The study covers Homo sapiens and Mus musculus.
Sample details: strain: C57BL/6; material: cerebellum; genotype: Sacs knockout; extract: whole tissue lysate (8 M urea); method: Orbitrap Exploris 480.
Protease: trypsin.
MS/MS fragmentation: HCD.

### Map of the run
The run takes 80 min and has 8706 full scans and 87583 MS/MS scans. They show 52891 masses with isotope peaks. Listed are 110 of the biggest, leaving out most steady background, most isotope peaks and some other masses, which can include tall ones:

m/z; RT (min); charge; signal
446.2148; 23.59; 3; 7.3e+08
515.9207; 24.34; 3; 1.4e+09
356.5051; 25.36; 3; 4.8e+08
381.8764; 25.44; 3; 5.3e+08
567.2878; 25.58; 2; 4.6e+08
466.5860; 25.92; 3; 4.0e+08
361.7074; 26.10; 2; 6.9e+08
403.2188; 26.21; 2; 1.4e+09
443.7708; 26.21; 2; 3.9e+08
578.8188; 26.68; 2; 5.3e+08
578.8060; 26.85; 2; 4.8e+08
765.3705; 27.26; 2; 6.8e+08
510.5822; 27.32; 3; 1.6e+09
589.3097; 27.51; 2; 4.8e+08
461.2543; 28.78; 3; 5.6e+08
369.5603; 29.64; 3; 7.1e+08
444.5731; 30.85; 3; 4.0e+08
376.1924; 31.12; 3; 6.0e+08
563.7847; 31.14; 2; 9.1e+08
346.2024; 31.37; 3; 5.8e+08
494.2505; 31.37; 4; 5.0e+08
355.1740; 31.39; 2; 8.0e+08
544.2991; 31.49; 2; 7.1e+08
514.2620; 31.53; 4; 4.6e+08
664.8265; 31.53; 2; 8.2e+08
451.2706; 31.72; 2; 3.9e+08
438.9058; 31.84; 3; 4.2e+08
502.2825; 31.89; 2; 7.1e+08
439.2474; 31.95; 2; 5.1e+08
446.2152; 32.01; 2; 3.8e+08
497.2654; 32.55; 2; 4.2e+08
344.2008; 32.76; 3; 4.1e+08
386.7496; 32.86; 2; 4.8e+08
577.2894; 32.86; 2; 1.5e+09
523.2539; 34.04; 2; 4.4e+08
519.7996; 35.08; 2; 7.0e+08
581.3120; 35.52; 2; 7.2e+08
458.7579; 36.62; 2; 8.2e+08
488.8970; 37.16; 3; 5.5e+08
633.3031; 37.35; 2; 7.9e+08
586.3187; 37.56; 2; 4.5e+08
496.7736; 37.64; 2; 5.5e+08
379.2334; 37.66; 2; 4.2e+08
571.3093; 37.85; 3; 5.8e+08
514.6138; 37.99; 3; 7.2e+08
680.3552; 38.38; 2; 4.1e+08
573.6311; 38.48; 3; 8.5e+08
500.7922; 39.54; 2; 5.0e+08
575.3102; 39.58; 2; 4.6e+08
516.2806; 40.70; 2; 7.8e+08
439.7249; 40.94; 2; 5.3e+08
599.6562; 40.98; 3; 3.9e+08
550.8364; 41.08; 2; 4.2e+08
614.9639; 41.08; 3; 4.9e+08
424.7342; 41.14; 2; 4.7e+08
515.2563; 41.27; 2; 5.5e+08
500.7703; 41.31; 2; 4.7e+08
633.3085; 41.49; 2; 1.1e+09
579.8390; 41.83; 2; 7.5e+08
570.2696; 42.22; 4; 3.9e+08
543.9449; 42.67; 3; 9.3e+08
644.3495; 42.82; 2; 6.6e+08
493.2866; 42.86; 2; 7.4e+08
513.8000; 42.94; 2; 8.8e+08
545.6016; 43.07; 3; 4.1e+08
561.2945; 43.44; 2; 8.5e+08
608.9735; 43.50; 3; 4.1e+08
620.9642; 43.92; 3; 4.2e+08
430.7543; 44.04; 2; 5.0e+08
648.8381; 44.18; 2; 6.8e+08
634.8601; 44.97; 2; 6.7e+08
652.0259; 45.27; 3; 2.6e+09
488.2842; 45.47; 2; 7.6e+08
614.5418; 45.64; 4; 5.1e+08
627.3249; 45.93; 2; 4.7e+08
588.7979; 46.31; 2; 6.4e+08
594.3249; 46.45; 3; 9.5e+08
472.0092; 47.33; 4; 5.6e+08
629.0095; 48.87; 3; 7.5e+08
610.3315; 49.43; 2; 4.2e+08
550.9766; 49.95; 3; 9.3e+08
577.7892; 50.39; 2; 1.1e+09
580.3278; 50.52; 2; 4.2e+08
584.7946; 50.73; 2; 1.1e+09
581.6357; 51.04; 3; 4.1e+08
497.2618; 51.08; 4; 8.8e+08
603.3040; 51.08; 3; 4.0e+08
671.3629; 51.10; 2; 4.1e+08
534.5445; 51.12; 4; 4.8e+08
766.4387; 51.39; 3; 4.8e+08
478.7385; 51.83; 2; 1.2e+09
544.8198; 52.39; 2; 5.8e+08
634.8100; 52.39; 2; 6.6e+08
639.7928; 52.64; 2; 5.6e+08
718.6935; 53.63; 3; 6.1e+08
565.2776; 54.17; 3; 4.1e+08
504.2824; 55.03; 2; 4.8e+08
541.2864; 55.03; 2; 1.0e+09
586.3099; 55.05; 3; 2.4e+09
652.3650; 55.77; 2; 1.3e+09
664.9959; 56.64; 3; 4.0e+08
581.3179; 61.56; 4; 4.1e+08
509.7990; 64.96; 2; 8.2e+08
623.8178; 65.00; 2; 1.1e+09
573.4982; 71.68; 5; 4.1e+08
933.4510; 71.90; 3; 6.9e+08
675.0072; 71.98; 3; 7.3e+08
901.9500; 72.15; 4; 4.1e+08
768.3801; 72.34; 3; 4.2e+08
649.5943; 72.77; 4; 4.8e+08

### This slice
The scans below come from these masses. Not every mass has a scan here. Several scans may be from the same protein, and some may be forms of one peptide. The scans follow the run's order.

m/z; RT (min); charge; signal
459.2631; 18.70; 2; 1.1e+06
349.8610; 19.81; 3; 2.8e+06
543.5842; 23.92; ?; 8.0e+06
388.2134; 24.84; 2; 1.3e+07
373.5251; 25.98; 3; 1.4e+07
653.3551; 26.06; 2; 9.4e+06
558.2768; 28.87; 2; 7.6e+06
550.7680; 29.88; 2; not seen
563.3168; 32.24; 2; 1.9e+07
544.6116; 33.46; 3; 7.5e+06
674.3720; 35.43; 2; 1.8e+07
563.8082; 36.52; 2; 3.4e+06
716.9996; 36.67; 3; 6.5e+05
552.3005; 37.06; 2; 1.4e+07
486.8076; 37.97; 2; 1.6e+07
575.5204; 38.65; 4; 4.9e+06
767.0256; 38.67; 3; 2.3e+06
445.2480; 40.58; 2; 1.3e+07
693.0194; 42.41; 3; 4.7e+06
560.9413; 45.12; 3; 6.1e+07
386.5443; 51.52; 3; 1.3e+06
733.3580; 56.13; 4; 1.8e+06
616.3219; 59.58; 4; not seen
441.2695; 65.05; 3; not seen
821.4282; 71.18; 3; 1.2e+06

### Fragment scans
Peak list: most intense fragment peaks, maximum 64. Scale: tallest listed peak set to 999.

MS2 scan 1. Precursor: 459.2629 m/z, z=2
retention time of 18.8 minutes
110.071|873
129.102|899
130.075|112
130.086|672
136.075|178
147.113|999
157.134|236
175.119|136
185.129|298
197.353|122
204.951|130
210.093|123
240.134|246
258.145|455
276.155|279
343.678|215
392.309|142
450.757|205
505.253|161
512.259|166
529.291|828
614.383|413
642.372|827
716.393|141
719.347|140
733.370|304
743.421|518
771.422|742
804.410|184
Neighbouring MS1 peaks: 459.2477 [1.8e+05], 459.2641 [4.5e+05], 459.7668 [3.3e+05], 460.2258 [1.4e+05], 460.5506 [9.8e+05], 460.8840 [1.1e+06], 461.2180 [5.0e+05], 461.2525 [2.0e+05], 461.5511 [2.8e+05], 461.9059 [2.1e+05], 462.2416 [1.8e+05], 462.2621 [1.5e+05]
Candidate: unknown

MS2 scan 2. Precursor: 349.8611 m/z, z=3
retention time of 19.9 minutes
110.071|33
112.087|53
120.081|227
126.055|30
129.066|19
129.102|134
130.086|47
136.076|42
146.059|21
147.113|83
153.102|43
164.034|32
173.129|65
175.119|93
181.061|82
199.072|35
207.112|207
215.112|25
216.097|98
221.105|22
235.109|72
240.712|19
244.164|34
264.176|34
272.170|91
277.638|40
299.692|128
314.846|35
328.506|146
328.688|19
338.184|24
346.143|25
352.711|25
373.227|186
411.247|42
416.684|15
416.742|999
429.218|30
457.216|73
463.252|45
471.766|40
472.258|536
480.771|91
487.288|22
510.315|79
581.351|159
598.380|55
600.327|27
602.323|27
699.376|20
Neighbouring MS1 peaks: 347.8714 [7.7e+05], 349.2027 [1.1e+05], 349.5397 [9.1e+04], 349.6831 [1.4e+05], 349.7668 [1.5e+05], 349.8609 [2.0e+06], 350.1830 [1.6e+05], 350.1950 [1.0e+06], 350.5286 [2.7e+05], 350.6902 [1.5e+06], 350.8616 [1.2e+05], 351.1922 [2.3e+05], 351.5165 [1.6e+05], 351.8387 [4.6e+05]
Candidate: SQSFAVRPR
Confidence in the match: confident
Source protein: Caskin-1 (Caskin1, Q6P9K8)
Interpreted peaks:
175.119	y(1)
272.170	y(2)
264.176	y(4)(2+)
598.380	y(5)
299.692	y(5)(2+)
373.227	y(6)(2+)
416.742	y(7)(2+)
480.771	y(8)(2+)
216.097	b(2)
411.247	y(3)-NH3
510.315	y(4)-NH3
581.351	y(5)-NH3
471.766	y(8)-H2O(2+)
472.258	y(8)-NH3(2+)
199.072	b(2)-NH3
207.112	int SF-CO
235.109	int SF
112.087	immonium R-NH3
120.081	immonium F

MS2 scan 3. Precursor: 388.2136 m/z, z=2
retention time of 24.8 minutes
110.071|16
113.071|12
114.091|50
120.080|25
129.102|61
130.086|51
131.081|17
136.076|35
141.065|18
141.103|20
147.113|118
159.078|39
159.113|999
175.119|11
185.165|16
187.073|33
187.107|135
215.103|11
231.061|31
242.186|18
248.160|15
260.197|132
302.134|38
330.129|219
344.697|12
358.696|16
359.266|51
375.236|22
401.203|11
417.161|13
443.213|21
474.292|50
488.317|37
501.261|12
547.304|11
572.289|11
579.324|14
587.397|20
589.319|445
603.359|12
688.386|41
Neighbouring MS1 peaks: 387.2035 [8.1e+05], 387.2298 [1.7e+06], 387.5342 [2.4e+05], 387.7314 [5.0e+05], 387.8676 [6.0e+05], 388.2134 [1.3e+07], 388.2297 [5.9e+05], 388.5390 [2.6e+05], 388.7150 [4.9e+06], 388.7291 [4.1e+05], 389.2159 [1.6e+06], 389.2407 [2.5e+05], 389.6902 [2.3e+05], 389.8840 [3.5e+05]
Candidate: SVDDVIK
Confidence in the match: confident
Source protein: Aldehyde dehydrogenase 1A1 (Aldh1a1, P24549)
Interpreted peaks:
147.113	y(1)
260.197	y(2)
359.266	y(3)
474.292	y(4)
589.319	y(5)
688.386	y(6)
344.697	y(6)(2+)
187.107	b(2)
302.134	b(3)
417.161	b(4)
129.102	y(1)-H2O
130.086	y(1)-NH3
242.186	y(2)-H2O
572.289	y(5)-NH3
159.113	a(2)
215.103	int VD
231.061	int DD
330.129	int VDD
443.213	int DDVI

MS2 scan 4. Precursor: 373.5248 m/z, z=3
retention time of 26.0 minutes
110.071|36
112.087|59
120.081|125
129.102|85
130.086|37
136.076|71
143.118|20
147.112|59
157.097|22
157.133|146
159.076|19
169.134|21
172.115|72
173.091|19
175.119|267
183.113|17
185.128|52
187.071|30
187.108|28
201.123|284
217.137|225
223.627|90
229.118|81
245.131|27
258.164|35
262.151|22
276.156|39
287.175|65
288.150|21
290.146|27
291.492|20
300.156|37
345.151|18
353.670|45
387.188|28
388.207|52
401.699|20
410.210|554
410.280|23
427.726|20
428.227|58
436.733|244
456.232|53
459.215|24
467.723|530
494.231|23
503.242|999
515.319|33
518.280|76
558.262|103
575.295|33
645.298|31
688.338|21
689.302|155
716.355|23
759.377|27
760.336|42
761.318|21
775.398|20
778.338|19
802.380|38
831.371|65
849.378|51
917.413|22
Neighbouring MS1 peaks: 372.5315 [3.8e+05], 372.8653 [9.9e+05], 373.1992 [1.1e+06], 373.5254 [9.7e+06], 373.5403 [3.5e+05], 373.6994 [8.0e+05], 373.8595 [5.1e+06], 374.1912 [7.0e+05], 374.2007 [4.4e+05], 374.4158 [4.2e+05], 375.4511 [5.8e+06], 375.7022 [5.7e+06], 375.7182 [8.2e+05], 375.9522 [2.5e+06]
Candidate: LADLMERDR
Confidence in the match: confident
Source protein: Aldehyde dehydrogenase 1A1 (Aldh1a1, P24549) (or a close relative)
Interpreted peaks:
175.119	y(1)
290.146	y(2)
223.627	y(3)(2+)
575.295	y(4)
288.150	y(4)(2+)
353.670	y(5)(2+)
410.210	y(6)(2+)
467.723	y(7)(2+)
503.242	y(8)(2+)
185.128	b(2)
300.156	b(3)
558.262	y(4)-NH3
689.302	y(5)-NH3
345.151	y(5)-NH3(2+)
802.380	y(6)-NH3
401.699	y(6)-NH3(2+)
917.413	y(7)-NH3
459.215	y(7)-NH3(2+)
494.231	y(8)-H2O(2+)
157.133	a(2)
159.076	int AD-CO
187.071	int AD
201.123	int DL-CO
217.137	int LM-CO
229.118	int DL
245.131	int LM
112.087	immonium R-NH3

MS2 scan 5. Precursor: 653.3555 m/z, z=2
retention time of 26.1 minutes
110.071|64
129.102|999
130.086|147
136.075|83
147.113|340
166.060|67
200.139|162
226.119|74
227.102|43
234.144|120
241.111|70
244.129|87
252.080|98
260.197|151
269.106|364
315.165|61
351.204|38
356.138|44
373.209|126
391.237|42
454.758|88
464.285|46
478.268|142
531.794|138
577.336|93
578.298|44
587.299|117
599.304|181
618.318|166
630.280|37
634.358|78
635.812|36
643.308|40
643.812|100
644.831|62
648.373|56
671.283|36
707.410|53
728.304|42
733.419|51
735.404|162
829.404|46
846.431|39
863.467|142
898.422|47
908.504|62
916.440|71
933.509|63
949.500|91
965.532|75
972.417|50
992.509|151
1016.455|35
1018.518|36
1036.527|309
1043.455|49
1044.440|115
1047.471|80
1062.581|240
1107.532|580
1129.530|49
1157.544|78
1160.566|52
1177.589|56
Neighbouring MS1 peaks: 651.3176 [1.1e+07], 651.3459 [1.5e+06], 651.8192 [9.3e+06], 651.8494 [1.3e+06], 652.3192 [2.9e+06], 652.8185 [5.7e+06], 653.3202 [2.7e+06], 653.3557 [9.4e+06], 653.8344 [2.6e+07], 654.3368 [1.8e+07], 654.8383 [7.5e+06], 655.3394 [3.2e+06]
Candidate: KDPGPVIPEPEK
Confidence in the match: confident
Source protein: Microtubule-associated protein 6 (Map6, Q7TSJ2)
Interpreted peaks:
147.113	y(1)
373.209	y(3)
599.304	y(5)
908.504	y(8)
454.758	y(8)(2+)
965.532	y(9)
1062.581	y(10)
531.794	y(10)(2+)
244.129	b(2)
707.410	b(7)
933.509	b(9)
129.102	y(1)-H2O
130.086	y(1)-NH3
226.119	b(2)-H2O
227.102	b(2)-NH3
351.204	int PGPV
464.285	int PGPVI
Apparently also in the isolation window: AKDEQSAVSMLK, charge 2, m/z 653.83; its peaks: b(2) 200.139, y(2) 260.197, b(3) 315.165, y(3) 391.237, y(4) 478.268, y(5) 577.336, y(6) 648.373, y(7) 735.404, b(8) 829.404, y(8) 863.467, b(9) 916.440, y(9) 992.509, b(10) 1047.471, y(10) 1107.532, b(11) 1160.566

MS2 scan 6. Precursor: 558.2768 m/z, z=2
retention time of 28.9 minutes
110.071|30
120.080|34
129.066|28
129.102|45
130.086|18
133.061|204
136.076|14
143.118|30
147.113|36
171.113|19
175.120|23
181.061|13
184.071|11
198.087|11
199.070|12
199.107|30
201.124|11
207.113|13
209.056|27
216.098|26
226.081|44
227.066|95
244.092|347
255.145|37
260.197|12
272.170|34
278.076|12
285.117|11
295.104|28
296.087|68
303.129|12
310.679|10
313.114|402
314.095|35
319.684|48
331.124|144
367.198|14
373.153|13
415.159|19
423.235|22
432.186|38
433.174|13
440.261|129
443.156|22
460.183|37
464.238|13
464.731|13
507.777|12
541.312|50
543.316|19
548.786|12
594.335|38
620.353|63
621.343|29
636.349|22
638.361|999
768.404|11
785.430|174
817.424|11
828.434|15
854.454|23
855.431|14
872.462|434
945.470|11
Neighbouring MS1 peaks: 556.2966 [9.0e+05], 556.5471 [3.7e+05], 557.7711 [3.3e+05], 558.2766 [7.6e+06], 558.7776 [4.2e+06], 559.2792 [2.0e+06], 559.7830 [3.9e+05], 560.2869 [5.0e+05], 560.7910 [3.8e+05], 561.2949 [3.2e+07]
Candidate: DQSFPTPAPR
Confidence in the match: confident
Source protein: Microtubule-associated protein 6 (Map6, Q7TSJ2)
Interpreted peaks:
175.120	y(1)
272.170	y(2)
440.261	y(4)
541.312	y(5)
638.361	y(6)
319.684	y(6)(2+)
785.430	y(7)
872.462	y(8)
244.092	b(2)
331.124	b(3)
255.145	y(2)-NH3
423.235	y(4)-NH3
620.353	y(6)-H2O
310.679	y(6)-H2O(2+)
768.404	y(7)-NH3
854.454	y(8)-H2O
855.431	y(8)-NH3
226.081	b(2)-H2O
227.066	b(2)-NH3
313.114	b(3)-H2O
314.095	b(3)-NH3
460.183	b(4)-H2O
216.098	a(2)
303.129	a(3)
171.113	int PT-CO
199.107	int PT
367.198	int PTPA
120.080	immonium F

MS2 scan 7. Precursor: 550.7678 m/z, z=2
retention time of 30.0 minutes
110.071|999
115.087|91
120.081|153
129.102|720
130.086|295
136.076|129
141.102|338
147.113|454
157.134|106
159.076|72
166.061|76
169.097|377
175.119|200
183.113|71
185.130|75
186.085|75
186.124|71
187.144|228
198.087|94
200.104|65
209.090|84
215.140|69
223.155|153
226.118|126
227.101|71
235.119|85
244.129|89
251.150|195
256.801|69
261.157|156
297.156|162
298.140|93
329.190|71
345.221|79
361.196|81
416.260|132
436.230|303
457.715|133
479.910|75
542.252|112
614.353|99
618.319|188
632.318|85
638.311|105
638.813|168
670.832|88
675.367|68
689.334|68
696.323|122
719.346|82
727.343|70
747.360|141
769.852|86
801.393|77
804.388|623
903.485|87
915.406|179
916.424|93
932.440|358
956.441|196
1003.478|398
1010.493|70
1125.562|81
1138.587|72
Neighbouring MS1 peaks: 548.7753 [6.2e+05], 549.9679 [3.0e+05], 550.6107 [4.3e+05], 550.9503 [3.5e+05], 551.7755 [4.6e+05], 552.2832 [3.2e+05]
Candidate: PAQGESDAVAR
Confidence in the match: confident
Source protein: Microtubule-associated protein 6 (Map6, Q7TSJ2)
Interpreted peaks:
175.119	y(1)
345.221	y(3)
416.260	y(4)
618.319	y(6)
747.360	y(7)
804.388	y(8)
932.440	y(9)
1003.478	y(10)
169.097	b(2)
297.156	b(3)
915.406	y(9)-NH3
457.715	y(9)-H2O(2+)
141.102	a(2)
542.252	p-NH3(2+)

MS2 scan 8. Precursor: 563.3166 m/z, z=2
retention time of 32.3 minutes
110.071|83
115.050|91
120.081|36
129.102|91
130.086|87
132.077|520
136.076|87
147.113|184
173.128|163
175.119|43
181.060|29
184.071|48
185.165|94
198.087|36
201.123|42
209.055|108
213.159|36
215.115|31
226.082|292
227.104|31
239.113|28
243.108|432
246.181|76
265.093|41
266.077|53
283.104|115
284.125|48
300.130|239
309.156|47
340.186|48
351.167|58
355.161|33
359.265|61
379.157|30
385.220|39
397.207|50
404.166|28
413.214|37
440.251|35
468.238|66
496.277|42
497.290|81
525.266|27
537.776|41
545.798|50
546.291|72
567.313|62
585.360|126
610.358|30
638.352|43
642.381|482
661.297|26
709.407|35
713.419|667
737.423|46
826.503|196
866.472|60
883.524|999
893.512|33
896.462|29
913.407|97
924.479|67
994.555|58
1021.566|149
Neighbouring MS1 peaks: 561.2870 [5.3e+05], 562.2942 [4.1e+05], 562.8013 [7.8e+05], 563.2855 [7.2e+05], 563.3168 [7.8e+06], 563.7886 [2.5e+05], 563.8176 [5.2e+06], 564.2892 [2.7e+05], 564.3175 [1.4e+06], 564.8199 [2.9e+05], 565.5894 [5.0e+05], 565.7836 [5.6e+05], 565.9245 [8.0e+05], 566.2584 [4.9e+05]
Candidate: NQGLAGPELVK
Confidence in the match: confident
Source protein: Microtubule-associated protein 6 (Map6, Q7TSJ2)
Interpreted peaks:
147.113	y(1)
246.181	y(2)
359.265	y(3)
585.360	y(5)
642.381	y(6)
713.419	y(7)
826.503	y(8)
883.524	y(9)
243.108	b(2)
300.130	b(3)
413.214	b(4)
129.102	y(1)-H2O
130.086	y(1)-NH3
994.555	y(10)-NH3
497.290	y(10)-H2O(2+)
226.082	b(2)-NH3
283.104	b(3)-NH3
215.115	a(2)
385.220	a(4)
185.165	int LV-CO
213.159	int LV
227.104	int PE
284.125	int GPE
340.186	int PEL
355.161	int AGPE
397.207	int GPEL

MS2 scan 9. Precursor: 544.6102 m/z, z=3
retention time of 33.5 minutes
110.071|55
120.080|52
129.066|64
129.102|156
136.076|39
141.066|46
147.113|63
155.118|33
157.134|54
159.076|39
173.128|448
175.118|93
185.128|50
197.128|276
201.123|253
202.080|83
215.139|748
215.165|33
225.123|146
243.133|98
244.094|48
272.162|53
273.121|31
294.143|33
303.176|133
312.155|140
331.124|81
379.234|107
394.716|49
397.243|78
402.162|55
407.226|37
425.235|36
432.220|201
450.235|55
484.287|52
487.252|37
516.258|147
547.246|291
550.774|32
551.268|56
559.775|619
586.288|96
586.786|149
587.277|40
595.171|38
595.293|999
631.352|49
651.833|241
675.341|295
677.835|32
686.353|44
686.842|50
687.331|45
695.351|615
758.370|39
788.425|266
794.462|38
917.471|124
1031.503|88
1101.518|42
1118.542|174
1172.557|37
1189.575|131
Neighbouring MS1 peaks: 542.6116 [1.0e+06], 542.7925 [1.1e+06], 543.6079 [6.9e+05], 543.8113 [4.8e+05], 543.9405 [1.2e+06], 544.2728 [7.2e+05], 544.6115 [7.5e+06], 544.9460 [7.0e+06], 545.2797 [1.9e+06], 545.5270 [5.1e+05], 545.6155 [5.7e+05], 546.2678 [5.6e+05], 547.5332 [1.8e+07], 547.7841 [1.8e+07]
Candidate: ELSLASNELKDEGAR
Confidence in the match: confident
Source protein: Ribonuclease inhibitor (Rnh1, Q91VI7)
Interpreted peaks:
175.118	y(1)
303.176	y(3)
432.220	y(4)
547.246	y(5)
675.341	y(6)
788.425	y(7)
394.716	y(7)(2+)
917.471	y(8)
1031.503	y(9)
516.258	y(9)(2+)
1118.542	y(10)
559.775	y(10)(2+)
1189.575	y(11)
595.293	y(11)(2+)
651.833	y(12)(2+)
695.351	y(13)(2+)
243.133	b(2)
450.235	y(8)-H2O(2+)
1101.518	y(10)-NH3
550.774	y(10)-H2O(2+)
1172.557	y(11)-NH3
586.288	y(11)-H2O(2+)
686.842	y(13)-NH3(2+)
225.123	b(2)-H2O
312.155	b(3)-H2O
425.235	b(4)-H2O
215.139	a(2)
129.066	int GA
141.066	int AS-H2O
157.134	int LA-CO
159.076	int AS
173.128	int LS-CO
185.128	int LA
201.123	int LS
202.080	int SN
244.094	int NE
272.162	int SLA
273.121	int ASN
331.124	int SNE
402.162	int ASNE

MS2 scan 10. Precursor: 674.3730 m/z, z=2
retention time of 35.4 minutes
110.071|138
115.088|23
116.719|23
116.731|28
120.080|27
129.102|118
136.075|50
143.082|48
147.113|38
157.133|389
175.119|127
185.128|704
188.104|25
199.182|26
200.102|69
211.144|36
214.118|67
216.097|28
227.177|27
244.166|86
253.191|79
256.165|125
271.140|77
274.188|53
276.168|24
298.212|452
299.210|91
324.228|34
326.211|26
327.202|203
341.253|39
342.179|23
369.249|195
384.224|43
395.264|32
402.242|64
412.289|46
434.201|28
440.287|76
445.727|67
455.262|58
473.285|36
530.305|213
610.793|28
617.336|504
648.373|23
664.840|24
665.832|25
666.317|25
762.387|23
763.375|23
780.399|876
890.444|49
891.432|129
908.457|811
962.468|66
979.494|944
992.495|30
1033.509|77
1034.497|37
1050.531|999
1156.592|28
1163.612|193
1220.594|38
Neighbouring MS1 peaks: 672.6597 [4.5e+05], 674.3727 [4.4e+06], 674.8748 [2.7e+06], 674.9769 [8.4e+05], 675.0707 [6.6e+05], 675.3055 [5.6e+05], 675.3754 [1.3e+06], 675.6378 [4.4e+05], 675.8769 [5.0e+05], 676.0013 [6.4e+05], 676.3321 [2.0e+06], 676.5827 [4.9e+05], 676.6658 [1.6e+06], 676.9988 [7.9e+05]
Candidate: ALIAAQYSGAQVR
Confidence in the match: confident
Source protein: Elongation factor 1-gamma (Eef1g, Q9D8N0)
Interpreted peaks:
175.119	y(1)
274.188	y(2)
402.242	y(3)
473.285	y(4)
530.305	y(5)
617.336	y(6)
780.399	y(7)
908.457	y(8)
979.494	y(9)
1050.531	y(10)
1163.612	y(11)
185.128	b(2)
298.212	b(3)
369.249	b(4)
440.287	b(5)
762.387	y(7)-H2O
763.375	y(7)-NH3
890.444	y(8)-H2O
891.432	y(8)-NH3
445.727	y(8)-H2O(2+)
962.468	y(9)-NH3
1033.509	y(10)-NH3
1156.592	b(12)-NH3
157.133	a(2)
341.253	a(4)
412.289	a(5)
115.088	int AA-CO
143.082	int AA
200.102	int AQ
216.097	int SGA
227.177	int LI
256.165	int IAA
271.140	int AAQ
384.224	int IAAQ
434.201	int AAQY
136.075	immonium Y

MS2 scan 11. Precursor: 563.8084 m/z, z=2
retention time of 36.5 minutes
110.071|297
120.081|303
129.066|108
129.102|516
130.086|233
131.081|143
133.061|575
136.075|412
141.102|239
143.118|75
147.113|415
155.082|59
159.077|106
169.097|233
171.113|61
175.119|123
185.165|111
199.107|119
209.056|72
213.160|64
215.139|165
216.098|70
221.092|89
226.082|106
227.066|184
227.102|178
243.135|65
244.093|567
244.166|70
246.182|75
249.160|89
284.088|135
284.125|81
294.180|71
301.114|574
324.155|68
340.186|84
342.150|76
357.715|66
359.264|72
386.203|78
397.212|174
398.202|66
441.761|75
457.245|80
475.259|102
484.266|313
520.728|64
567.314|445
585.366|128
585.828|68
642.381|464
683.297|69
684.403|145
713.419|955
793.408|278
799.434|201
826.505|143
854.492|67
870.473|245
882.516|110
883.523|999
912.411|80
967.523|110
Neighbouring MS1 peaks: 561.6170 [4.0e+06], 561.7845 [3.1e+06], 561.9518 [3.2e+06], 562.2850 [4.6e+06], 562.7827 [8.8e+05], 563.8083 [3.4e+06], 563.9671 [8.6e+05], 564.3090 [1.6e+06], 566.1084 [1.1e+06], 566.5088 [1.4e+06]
Compared with scan 8, this peptide measures about 0.98 Da heavier. Shared peaks include that scan's y(1), y(2), y(3), y(5), y(6), y(7), y(8) and y(9). Moved by the same mass: that scan's b(2) to 244.093, b(3) to 301.114.
Candidate: N[Deamidated]QGLAGPELVK
Confidence in the match: leaning
Next best: NQ[Deamidated]GLAGPELVK [doubtful]
Source protein: Microtubule-associated protein 6 (Map6, Q7TSJ2)
Interpreted peaks, taking the likeliest candidate:
147.113	y(1)
246.182	y(2)
359.264	y(3)
585.366	y(5)
642.381	y(6)
713.419	y(7)
826.505	y(8)
883.523	y(9)
244.093	b(2)
301.114	b(3)
129.102	y(1)-H2O
130.086	y(1)-NH3
226.082	b(2)-H2O
227.066	b(2)-NH3
284.088	b(3)-NH3
216.098	a(2)
129.066	int AG
143.118	int GL-CO
155.082	int GP
171.113	int GL
185.165	int LV-CO
199.107	int PE-CO
213.160	int LV
215.139	int EL-CO
227.102	int PE
243.135	int EL
284.125	int GPE
340.186	int PEL

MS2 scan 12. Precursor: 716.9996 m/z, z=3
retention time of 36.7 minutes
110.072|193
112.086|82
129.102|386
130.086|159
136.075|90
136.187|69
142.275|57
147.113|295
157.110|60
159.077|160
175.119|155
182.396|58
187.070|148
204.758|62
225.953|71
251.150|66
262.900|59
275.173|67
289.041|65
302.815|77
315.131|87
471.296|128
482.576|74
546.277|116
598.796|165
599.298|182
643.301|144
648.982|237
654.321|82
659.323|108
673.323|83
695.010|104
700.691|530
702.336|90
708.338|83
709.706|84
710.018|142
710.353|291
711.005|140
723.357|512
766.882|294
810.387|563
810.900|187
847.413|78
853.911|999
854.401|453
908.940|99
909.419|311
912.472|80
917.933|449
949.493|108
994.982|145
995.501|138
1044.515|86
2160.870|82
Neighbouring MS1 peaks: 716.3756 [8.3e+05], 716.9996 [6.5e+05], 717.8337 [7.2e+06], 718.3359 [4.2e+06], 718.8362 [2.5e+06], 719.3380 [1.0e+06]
Candidate: DAQQSSSPAADNLREQFER
Confidence in the match: confident
Source protein: Ubiquitin conjugation factor E4 A (Ube4a, E9Q735)
Interpreted peaks:
175.119	y(1)
708.338	y(5)
546.277	y(8)(2+)
723.357	y(12)(2+)
766.882	y(13)(2+)
810.387	y(14)(2+)
853.911	y(15)(2+)
917.933	y(16)(2+)
187.070	b(2)
315.131	b(3)
847.413	y(6)-NH3
908.940	y(16)-H2O(2+)
909.419	y(16)-NH3(2+)
159.077	a(2)
711.005	p-H2O(3+)
112.086	immonium R-NH3

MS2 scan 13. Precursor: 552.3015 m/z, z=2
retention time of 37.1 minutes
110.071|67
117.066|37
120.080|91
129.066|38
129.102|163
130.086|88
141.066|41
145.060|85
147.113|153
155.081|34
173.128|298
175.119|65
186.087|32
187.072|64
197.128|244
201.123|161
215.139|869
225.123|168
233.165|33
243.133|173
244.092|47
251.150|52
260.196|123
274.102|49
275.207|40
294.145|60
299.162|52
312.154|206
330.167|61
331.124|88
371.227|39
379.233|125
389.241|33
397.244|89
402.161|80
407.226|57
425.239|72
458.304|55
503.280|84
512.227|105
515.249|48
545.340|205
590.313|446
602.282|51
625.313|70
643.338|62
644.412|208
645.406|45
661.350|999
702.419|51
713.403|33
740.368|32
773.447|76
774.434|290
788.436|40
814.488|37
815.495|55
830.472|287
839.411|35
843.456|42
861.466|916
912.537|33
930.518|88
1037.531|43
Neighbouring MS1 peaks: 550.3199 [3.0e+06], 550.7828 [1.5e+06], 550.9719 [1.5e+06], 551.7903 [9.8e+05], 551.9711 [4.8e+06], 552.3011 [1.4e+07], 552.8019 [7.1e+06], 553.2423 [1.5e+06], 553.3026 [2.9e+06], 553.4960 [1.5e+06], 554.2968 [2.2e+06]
Against scan 9, the neutral mass is about 528.22 Da lighter. Recurring here: that scan's b(2). Shifted by that mass: that scan's y(8) to 389.241 (y(3) here), y(9) to 503.280 (y(4) here), y(10) to 590.313 (y(5) here), y(11) to 661.350 (y(6) here).
Candidate: ELSLASNELK
Confidence in the match: confident
Source protein: Ribonuclease inhibitor (Rnh1, Q91VI7)
Interpreted peaks:
147.113	y(1)
260.196	y(2)
389.241	y(3)
503.280	y(4)
590.313	y(5)
661.350	y(6)
774.434	y(7)
861.466	y(8)
243.133	b(2)
330.167	b(3)
129.102	y(1)-H2O
130.086	y(1)-NH3
371.227	y(3)-H2O
643.338	y(6)-H2O
843.456	y(8)-H2O
225.123	b(2)-H2O
312.154	b(3)-H2O
425.239	b(4)-H2O
215.139	a(2)
173.128	int LS-CO
201.123	int LS
244.092	int NE
331.124	int SNE
402.161	int ASNE

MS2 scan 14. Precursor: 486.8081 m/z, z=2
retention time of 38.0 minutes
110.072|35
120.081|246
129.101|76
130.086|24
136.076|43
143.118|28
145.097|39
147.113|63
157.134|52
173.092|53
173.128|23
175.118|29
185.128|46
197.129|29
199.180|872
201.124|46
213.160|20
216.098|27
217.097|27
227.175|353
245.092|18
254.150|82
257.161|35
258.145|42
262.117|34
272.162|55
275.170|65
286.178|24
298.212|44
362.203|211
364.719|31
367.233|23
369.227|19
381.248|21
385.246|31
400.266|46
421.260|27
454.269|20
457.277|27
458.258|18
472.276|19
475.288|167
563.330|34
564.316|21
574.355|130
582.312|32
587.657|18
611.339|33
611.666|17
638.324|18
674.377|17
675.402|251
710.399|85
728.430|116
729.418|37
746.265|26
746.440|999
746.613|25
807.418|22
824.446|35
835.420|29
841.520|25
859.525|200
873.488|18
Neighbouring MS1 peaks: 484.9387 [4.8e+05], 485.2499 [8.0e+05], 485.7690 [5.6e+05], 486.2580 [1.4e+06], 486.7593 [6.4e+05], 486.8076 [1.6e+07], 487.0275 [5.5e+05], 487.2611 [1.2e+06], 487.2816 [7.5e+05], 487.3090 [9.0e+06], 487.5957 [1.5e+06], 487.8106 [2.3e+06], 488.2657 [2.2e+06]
Candidate: LLATVLSQK
Confidence in the match: confident
Source protein: Caskin-1 (Caskin1, Q6P9K8)
Interpreted peaks:
147.113	y(1)
275.170	y(2)
362.203	y(3)
475.288	y(4)
574.355	y(5)
675.402	y(6)
746.440	y(7)
859.525	y(8)
227.175	b(2)
298.212	b(3)
129.101	y(1)-H2O
130.086	y(1)-NH3
257.161	y(2)-H2O
258.145	y(2)-NH3
457.277	y(4)-H2O
458.258	y(4)-NH3
728.430	y(7)-H2O
729.418	y(7)-NH3
364.719	y(7)-H2O(2+)
841.520	y(8)-H2O
421.260	y(8)-H2O(2+)
381.248	b(4)-H2O
199.180	a(2)
145.097	int AT-CO
157.134	int LA-CO
173.092	int AT
173.128	int TV-CO
185.128	int LA
201.124	int TV
213.160	int VL
216.098	int SQ
254.150	int ATV-H2O
272.162	int ATV
286.178	int LAT
385.246	int LATV

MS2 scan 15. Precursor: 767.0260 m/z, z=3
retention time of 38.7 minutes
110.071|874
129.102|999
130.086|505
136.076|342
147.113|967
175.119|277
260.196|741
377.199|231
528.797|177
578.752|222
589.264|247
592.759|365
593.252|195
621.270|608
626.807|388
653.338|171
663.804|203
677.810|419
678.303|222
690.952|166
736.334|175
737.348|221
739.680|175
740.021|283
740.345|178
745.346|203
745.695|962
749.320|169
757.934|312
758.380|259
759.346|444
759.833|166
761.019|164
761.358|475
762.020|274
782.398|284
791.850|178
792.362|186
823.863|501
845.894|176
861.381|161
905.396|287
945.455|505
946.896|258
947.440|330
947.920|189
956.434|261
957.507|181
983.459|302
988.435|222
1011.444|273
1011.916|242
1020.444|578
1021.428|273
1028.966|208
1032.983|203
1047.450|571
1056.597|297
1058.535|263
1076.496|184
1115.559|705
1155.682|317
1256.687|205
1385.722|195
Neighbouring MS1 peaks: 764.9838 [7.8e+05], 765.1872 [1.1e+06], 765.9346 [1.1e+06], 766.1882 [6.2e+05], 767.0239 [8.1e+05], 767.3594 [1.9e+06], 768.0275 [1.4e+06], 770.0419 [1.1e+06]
Candidate: M[Oxidation]SGNGRELGEHGLYEYTELK
Confidence in the match: confident
Source protein: Aldehyde dehydrogenase 1A1 (Aldh1a1, P24549) (or a close relative)
Interpreted peaks:
147.113	y(1)
260.196	y(2)
782.398	y(6)
945.455	y(7)
1058.535	y(8)
1115.559	y(9)
626.807	y(10)(2+)
861.381	b(8)
1047.450	b(10)
592.759	b(11)(2+)
621.270	b(12)(2+)
677.810	b(13)(2+)
759.346	b(14)(2+)
823.863	b(15)(2+)
905.396	b(16)(2+)
1020.444	b(18)(2+)
129.102	y(1)-H2O
130.086	y(1)-NH3
1011.444	b(18)-H2O(2+)
1011.916	b(18)-NH3(2+)
745.695	p-CH4SO(3+)
761.019	p-H2O(3+)
761.358	p-NH3(3+)
110.071	immonium H
136.076	immonium Y

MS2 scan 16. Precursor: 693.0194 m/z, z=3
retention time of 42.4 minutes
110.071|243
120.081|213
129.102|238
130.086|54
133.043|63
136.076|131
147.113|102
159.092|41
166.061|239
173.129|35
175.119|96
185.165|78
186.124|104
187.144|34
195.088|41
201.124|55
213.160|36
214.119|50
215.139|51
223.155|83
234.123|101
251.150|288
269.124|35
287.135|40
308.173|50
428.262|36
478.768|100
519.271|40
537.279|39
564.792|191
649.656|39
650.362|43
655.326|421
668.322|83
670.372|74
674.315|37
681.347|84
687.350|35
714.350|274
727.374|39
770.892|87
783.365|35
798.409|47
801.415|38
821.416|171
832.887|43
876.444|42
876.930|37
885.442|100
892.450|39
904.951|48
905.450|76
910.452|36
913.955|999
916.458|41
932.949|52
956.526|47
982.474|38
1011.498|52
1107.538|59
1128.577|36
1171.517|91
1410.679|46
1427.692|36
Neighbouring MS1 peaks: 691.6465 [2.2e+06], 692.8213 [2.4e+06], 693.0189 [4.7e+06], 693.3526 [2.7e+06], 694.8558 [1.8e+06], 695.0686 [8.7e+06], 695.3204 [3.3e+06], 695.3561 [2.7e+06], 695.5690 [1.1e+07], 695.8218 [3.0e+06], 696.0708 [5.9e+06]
Candidate: IHGQTIPSDGDIFTYTRR
Confidence in the match: confident
Source protein: Aldehyde dehydrogenase 1A1 (Aldh1a1, P24549)
Interpreted peaks:
175.119	y(1)
956.526	y(7)
478.768	y(7)(2+)
1128.577	y(9)
564.792	y(9)(2+)
1427.692	y(12)
714.350	y(12)(2+)
770.892	y(13)(2+)
821.416	y(14)(2+)
885.442	y(15)(2+)
913.955	y(16)(2+)
982.474	y(17)(2+)
655.326	y(17)(3+)
251.150	b(2)
308.173	b(3)
537.279	b(5)
650.362	b(6)
1410.679	y(12)-NH3
876.444	y(15)-H2O(2+)
876.930	y(15)-NH3(2+)
904.951	y(16)-H2O(2+)
905.450	y(16)-NH3(2+)
519.271	b(5)-H2O
223.155	a(2)
687.350	p-NH3(3+)
187.144	int TI-CO
195.088	int HG
215.139	int TI
269.124	int GQT-H2O
287.135	int GQT
110.071	immonium H
120.081	immonium F
136.076	immonium Y

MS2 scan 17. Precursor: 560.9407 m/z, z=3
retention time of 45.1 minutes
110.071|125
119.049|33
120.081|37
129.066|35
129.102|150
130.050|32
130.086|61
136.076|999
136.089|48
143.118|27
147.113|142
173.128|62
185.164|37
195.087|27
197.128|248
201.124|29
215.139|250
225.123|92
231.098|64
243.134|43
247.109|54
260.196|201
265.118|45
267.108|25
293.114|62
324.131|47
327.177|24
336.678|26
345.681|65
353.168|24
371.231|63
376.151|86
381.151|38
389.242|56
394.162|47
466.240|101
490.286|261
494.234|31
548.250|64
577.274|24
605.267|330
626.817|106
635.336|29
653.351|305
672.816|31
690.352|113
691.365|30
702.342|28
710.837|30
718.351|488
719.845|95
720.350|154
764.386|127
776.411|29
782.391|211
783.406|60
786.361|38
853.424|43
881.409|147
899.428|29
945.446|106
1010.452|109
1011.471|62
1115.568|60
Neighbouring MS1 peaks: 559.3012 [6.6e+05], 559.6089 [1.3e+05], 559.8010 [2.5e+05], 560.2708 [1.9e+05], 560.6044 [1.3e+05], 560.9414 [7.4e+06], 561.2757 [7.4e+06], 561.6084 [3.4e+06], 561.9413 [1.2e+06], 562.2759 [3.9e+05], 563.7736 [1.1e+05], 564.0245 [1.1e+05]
Compared with scan 15, this peptide measures about 618.26 Da lighter. The peaks in common include scan 15's y(1), y(2), y(6), y(7), y(9) and y(10)(2+).
Candidate: ELGEHGLYEYTELK
Confidence in the match: confident
Source protein: Aldehyde dehydrogenase 1A1 (Aldh1a1, P24549) (or a close relative)
Interpreted peaks:
147.113	y(1)
260.196	y(2)
389.242	y(3)
490.286	y(4)
653.351	y(5)
327.177	y(5)(2+)
782.391	y(6)
945.446	y(7)
1115.568	y(9)
626.817	y(10)(2+)
719.845	y(12)(2+)
243.134	b(2)
899.428	b(8)
129.102	y(1)-H2O
130.086	y(1)-NH3
371.231	y(3)-H2O
635.336	y(5)-H2O
764.386	y(6)-H2O
710.837	y(12)-H2O(2+)
225.123	b(2)-H2O
548.250	b(5)-H2O
605.267	b(6)-H2O
718.351	b(7)-H2O
881.409	b(8)-H2O
1010.452	b(9)-H2O
215.139	a(2)
195.087	int HG
231.098	int TE
247.109	int YT-H2O
265.118	int YT
267.108	int EH
293.114	int YE
324.131	int GEH
376.151	int EYT-H2O
381.151	int GEHG
394.162	int EYT
110.071	immonium H
136.076	immonium Y
720.350	y(12)(2+) M+1

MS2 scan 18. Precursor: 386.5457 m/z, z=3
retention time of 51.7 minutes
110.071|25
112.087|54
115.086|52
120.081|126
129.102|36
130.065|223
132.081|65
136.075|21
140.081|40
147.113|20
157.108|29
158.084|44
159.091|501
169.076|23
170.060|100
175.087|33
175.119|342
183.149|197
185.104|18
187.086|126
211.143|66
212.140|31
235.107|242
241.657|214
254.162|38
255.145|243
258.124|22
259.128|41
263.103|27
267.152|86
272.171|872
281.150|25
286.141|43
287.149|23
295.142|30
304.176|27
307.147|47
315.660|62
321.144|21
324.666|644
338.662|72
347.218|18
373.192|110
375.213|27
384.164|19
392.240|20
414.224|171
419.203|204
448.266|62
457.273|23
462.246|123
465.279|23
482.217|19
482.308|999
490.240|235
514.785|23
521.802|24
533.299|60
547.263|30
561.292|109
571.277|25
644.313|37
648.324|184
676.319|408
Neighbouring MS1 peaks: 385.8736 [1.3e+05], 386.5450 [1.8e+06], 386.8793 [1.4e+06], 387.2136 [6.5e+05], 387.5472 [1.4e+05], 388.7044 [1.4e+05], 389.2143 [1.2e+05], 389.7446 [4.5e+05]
Candidate: DFRAWPLPR
Confidence in the match: confident
Source protein: Microtubule-associated protein 6 (Map6, Q7TSJ2)
Interpreted peaks:
175.119	y(1)
272.171	y(2)
482.308	y(4)
241.657	y(4)(2+)
448.266	y(7)(2+)
521.802	y(8)(2+)
263.103	b(2)
419.203	b(3)
490.240	b(4)
676.319	b(5)
338.662	b(5)(2+)
157.108	y(1)-H2O
254.162	y(2)-H2O
255.145	y(2)-NH3
465.279	y(4)-NH3
235.107	a(2)
462.246	a(4)
648.324	a(5)
183.149	int PL-CO
211.143	int PL
258.124	int AW
304.176	int FR
375.213	int FRA
414.224	int RAW
561.292	int FRAW
112.087	immonium R-NH3
120.081	immonium F
159.091	immonium W

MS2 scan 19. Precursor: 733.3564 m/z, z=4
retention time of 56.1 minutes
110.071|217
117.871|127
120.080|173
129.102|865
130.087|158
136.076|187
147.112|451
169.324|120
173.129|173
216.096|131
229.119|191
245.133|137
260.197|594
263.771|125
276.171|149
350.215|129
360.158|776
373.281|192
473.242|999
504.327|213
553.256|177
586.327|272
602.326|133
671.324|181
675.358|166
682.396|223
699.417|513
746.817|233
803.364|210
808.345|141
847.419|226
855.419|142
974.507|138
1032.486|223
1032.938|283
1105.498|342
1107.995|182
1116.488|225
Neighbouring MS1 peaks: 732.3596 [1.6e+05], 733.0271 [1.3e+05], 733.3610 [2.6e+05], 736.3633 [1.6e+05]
Candidate: KFPVLNPATEEVIC[Trioxidation]HVEEGDKADVDK
Confidence in the match: tentative
Source protein: Aldehyde dehydrogenase 1A1 (Aldh1a1, P24549) (or a close relative), if the peptide is right
Interpreted peaks:
147.112	y(1)
675.358	y(6)
847.419	y(8)
1105.498	y(10)
553.256	y(10)(2+)
671.324	y(12)(2+)
746.817	y(13)(2+)
803.364	y(14)(2+)
1116.488	y(20)(2+)
276.171	b(2)
699.417	b(6)
350.215	b(6)(2+)
129.102	y(1)-H2O
130.087	y(1)-NH3
1107.995	y(20)-NH3(2+)
682.396	b(6)-NH3
855.419	b(15)-NH3(2+)
229.119	int EV
110.071	immonium H
120.080	immonium F

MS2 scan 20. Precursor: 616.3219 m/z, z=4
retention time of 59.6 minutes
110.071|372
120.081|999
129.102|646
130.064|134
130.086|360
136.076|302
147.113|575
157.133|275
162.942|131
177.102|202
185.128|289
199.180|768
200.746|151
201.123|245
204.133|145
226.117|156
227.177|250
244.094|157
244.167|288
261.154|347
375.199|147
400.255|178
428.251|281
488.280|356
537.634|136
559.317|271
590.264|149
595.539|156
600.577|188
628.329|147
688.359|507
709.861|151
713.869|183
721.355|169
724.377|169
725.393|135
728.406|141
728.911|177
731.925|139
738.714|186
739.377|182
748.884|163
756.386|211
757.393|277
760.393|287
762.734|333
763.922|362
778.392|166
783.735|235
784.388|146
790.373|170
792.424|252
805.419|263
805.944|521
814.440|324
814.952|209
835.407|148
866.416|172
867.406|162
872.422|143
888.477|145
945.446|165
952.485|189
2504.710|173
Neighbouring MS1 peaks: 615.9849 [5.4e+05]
Candidate: LADLM[Oxidation]ERDRLLLATM[Oxidation]EALNGGK
Confidence in the match: confident
Source protein: Aldehyde dehydrogenase 1A1 (Aldh1a1, P24549)
Interpreted peaks:
147.113	y(1)
204.133	y(2)
261.154	y(3)
375.199	y(4)
488.280	y(5)
559.317	y(6)
688.359	y(7)
835.407	y(8)
783.735	y(21)(3+)
185.128	b(2)
728.406	b(12)(2+)
763.922	b(13)(2+)
814.440	b(14)(2+)
952.485	b(16)(2+)
129.102	y(1)-H2O
130.086	y(1)-NH3
805.944	b(14)-NH3(2+)
157.133	a(2)
728.911	b(12)(2+) M+1

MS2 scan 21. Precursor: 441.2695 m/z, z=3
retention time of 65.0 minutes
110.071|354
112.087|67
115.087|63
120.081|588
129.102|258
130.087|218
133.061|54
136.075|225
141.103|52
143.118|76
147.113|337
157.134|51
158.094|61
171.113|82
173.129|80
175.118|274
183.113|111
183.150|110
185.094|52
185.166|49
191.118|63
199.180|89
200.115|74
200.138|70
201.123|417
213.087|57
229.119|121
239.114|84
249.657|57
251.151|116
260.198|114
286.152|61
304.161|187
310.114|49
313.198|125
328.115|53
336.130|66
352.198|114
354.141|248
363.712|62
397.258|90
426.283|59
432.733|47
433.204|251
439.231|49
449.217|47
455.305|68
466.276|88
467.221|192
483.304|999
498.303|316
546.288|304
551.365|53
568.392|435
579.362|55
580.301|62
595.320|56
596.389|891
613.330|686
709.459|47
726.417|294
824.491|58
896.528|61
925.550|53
Candidate: [Carbamyl]-RILGLLDTHLK
Confidence in the match: fairly confident
Source protein: Elongation factor 1-gamma (Eef1g, Q9D8N0)
Interpreted peaks:
147.113	y(1)
260.198	y(2)
397.258	y(3)
498.303	y(4)
249.657	y(4)(2+)
613.330	y(5)
726.417	y(6)
363.712	y(6)(2+)
896.528	y(8)
200.115	b(1)
313.198	b(2)
426.283	b(3)
483.304	b(4)
596.389	b(5)
824.491	b(7)
925.550	b(8)
129.102	y(1)-H2O
130.087	y(1)-NH3
595.320	y(5)-H2O
466.276	b(4)-NH3
579.362	b(5)-NH3
568.392	a(5)
143.118	int LG-CO
171.113	int LG
201.123	int LD-CO
229.119	int LD
239.114	int TH
251.151	int HL
336.130	int DTH-H2O
352.198	int THL
354.141	int DTH
110.071	immonium H
112.087	immonium R-NH3

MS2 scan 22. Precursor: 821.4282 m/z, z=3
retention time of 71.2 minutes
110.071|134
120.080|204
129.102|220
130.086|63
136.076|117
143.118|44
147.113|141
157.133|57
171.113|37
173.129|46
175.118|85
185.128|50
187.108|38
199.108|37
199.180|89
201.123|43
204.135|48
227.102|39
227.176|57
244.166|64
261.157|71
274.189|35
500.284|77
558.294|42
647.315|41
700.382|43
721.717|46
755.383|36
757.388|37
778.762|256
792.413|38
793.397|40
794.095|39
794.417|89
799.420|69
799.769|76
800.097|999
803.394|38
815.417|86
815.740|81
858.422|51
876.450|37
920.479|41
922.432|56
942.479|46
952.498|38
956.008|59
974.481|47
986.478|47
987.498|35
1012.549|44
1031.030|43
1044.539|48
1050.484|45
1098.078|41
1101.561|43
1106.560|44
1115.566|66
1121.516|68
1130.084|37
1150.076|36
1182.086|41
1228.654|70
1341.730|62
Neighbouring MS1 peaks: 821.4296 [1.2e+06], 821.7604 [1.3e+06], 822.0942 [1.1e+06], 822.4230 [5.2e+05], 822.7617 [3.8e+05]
The same neutral mass as scan 20, at another charge, but 12 min later. The peaks in common include scan 20's b(2), b(16)(2+), y(1), y(2) and y(3).
Candidate: LADLM[Oxidation]ERDRLLLATM[Oxidation]EALNGGK
Confidence in the match: fairly confident
Source protein: Aldehyde dehydrogenase 1A1 (Aldh1a1, P24549)
Interpreted peaks:
147.113	y(1)
204.135	y(2)
261.157	y(3)
721.717	y(19)(3+)
185.128	b(2)
952.498	b(16)(2+)
1044.539	b(18)(2+)
1101.561	b(19)(2+)
1130.084	b(20)(2+)
129.102	y(1)-H2O
130.086	y(1)-NH3
187.108	y(2)-NH3
1150.076	b(21)-NH3(2+)
157.133	a(2)
800.097	p-CH4SO(3+)
815.417	p-H2O(3+)
815.740	p-NH3(3+)

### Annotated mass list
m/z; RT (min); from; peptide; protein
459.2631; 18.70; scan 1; unknown; -
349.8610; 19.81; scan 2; SQSFAVRPR; Caskin1
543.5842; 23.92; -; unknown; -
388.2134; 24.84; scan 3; SVDDVIK; Aldh1a1
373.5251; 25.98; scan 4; LADLMERDR; Aldh1a1 (or a close relative)
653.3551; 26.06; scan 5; KDPGPVIPEPEK; Map6
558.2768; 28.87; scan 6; DQSFPTPAPR; Map6
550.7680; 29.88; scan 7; PAQGESDAVAR; Map6
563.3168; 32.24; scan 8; NQGLAGPELVK; Map6
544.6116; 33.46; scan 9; ELSLASNELKDEGAR; Rnh1
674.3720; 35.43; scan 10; ALIAAQYSGAQVR; Eef1g
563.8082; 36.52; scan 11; N[Deamidated]QGLAGPELVK (site uncertain); Map6
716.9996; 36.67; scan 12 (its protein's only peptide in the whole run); DAQQSSSPAADNLREQFER; Ube4a (rests on one peptide)
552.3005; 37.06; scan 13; ELSLASNELK; Rnh1
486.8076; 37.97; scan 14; LLATVLSQK; Caskin1
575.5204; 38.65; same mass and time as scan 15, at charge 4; M[Oxidation]SGNGRELGEHGLYEYTELK; Aldh1a1 (or a close relative)
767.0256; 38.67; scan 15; M[Oxidation]SGNGRELGEHGLYEYTELK; Aldh1a1 (or a close relative)
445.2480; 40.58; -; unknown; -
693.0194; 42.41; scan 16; IHGQTIPSDGDIFTYTRR; Aldh1a1
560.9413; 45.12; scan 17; ELGEHGLYEYTELK; Aldh1a1 (or a close relative)
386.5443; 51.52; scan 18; DFRAWPLPR; Map6
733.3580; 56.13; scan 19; KFPVLNPATEEVIC[Trioxidation]HVEEGDKADVDK (only a guess); Aldh1a1 (or a close relative), if the peptide is right
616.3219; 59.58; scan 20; LADLM[Oxidation]ERDRLLLATM[Oxidation]EALNGGK; Aldh1a1
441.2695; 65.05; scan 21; [Carbamyl]-RILGLLDTHLK; Eef1g
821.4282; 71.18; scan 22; LADLM[Oxidation]ERDRLLLATM[Oxidation]EALNGGK; Aldh1a1

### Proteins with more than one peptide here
- Scans 2 and 14: 2 peptides of Caskin-1 (Caskin1, Q6P9K8). These scans cover residues 414-422 and 935-943 of its 1431 residues.
- Scans 3, 4, 15, 16, 17, 20 and 22: 6 peptides of Aldehyde dehydrogenase 1A1 (Aldh1a1, P24549). These scans cover residues 92-113, 140-157, 413-419 and 471-490 of its 501 residues. 3 of the peptides could also come from a close relative. Scan 19 may belong here too.
- Scans 5, 6, 7, 8, 11 and 18: 5 peptides of Microtubule-associated protein 6 (Map6, Q7TSJ2). These scans cover residues 67-77, 157-165, 707-728 and 762-772 of its 906 residues.
- Scans 9 and 13: 2 peptides of Ribonuclease inhibitor (Rnh1, Q91VI7). These scans cover residues 283-297 of its 456 residues.
- Scans 10 and 21: 2 peptides of Elongation factor 1-gamma (Eef1g, Q9D8N0). These scans cover residues 18-30 and 137-147 of its 437 residues.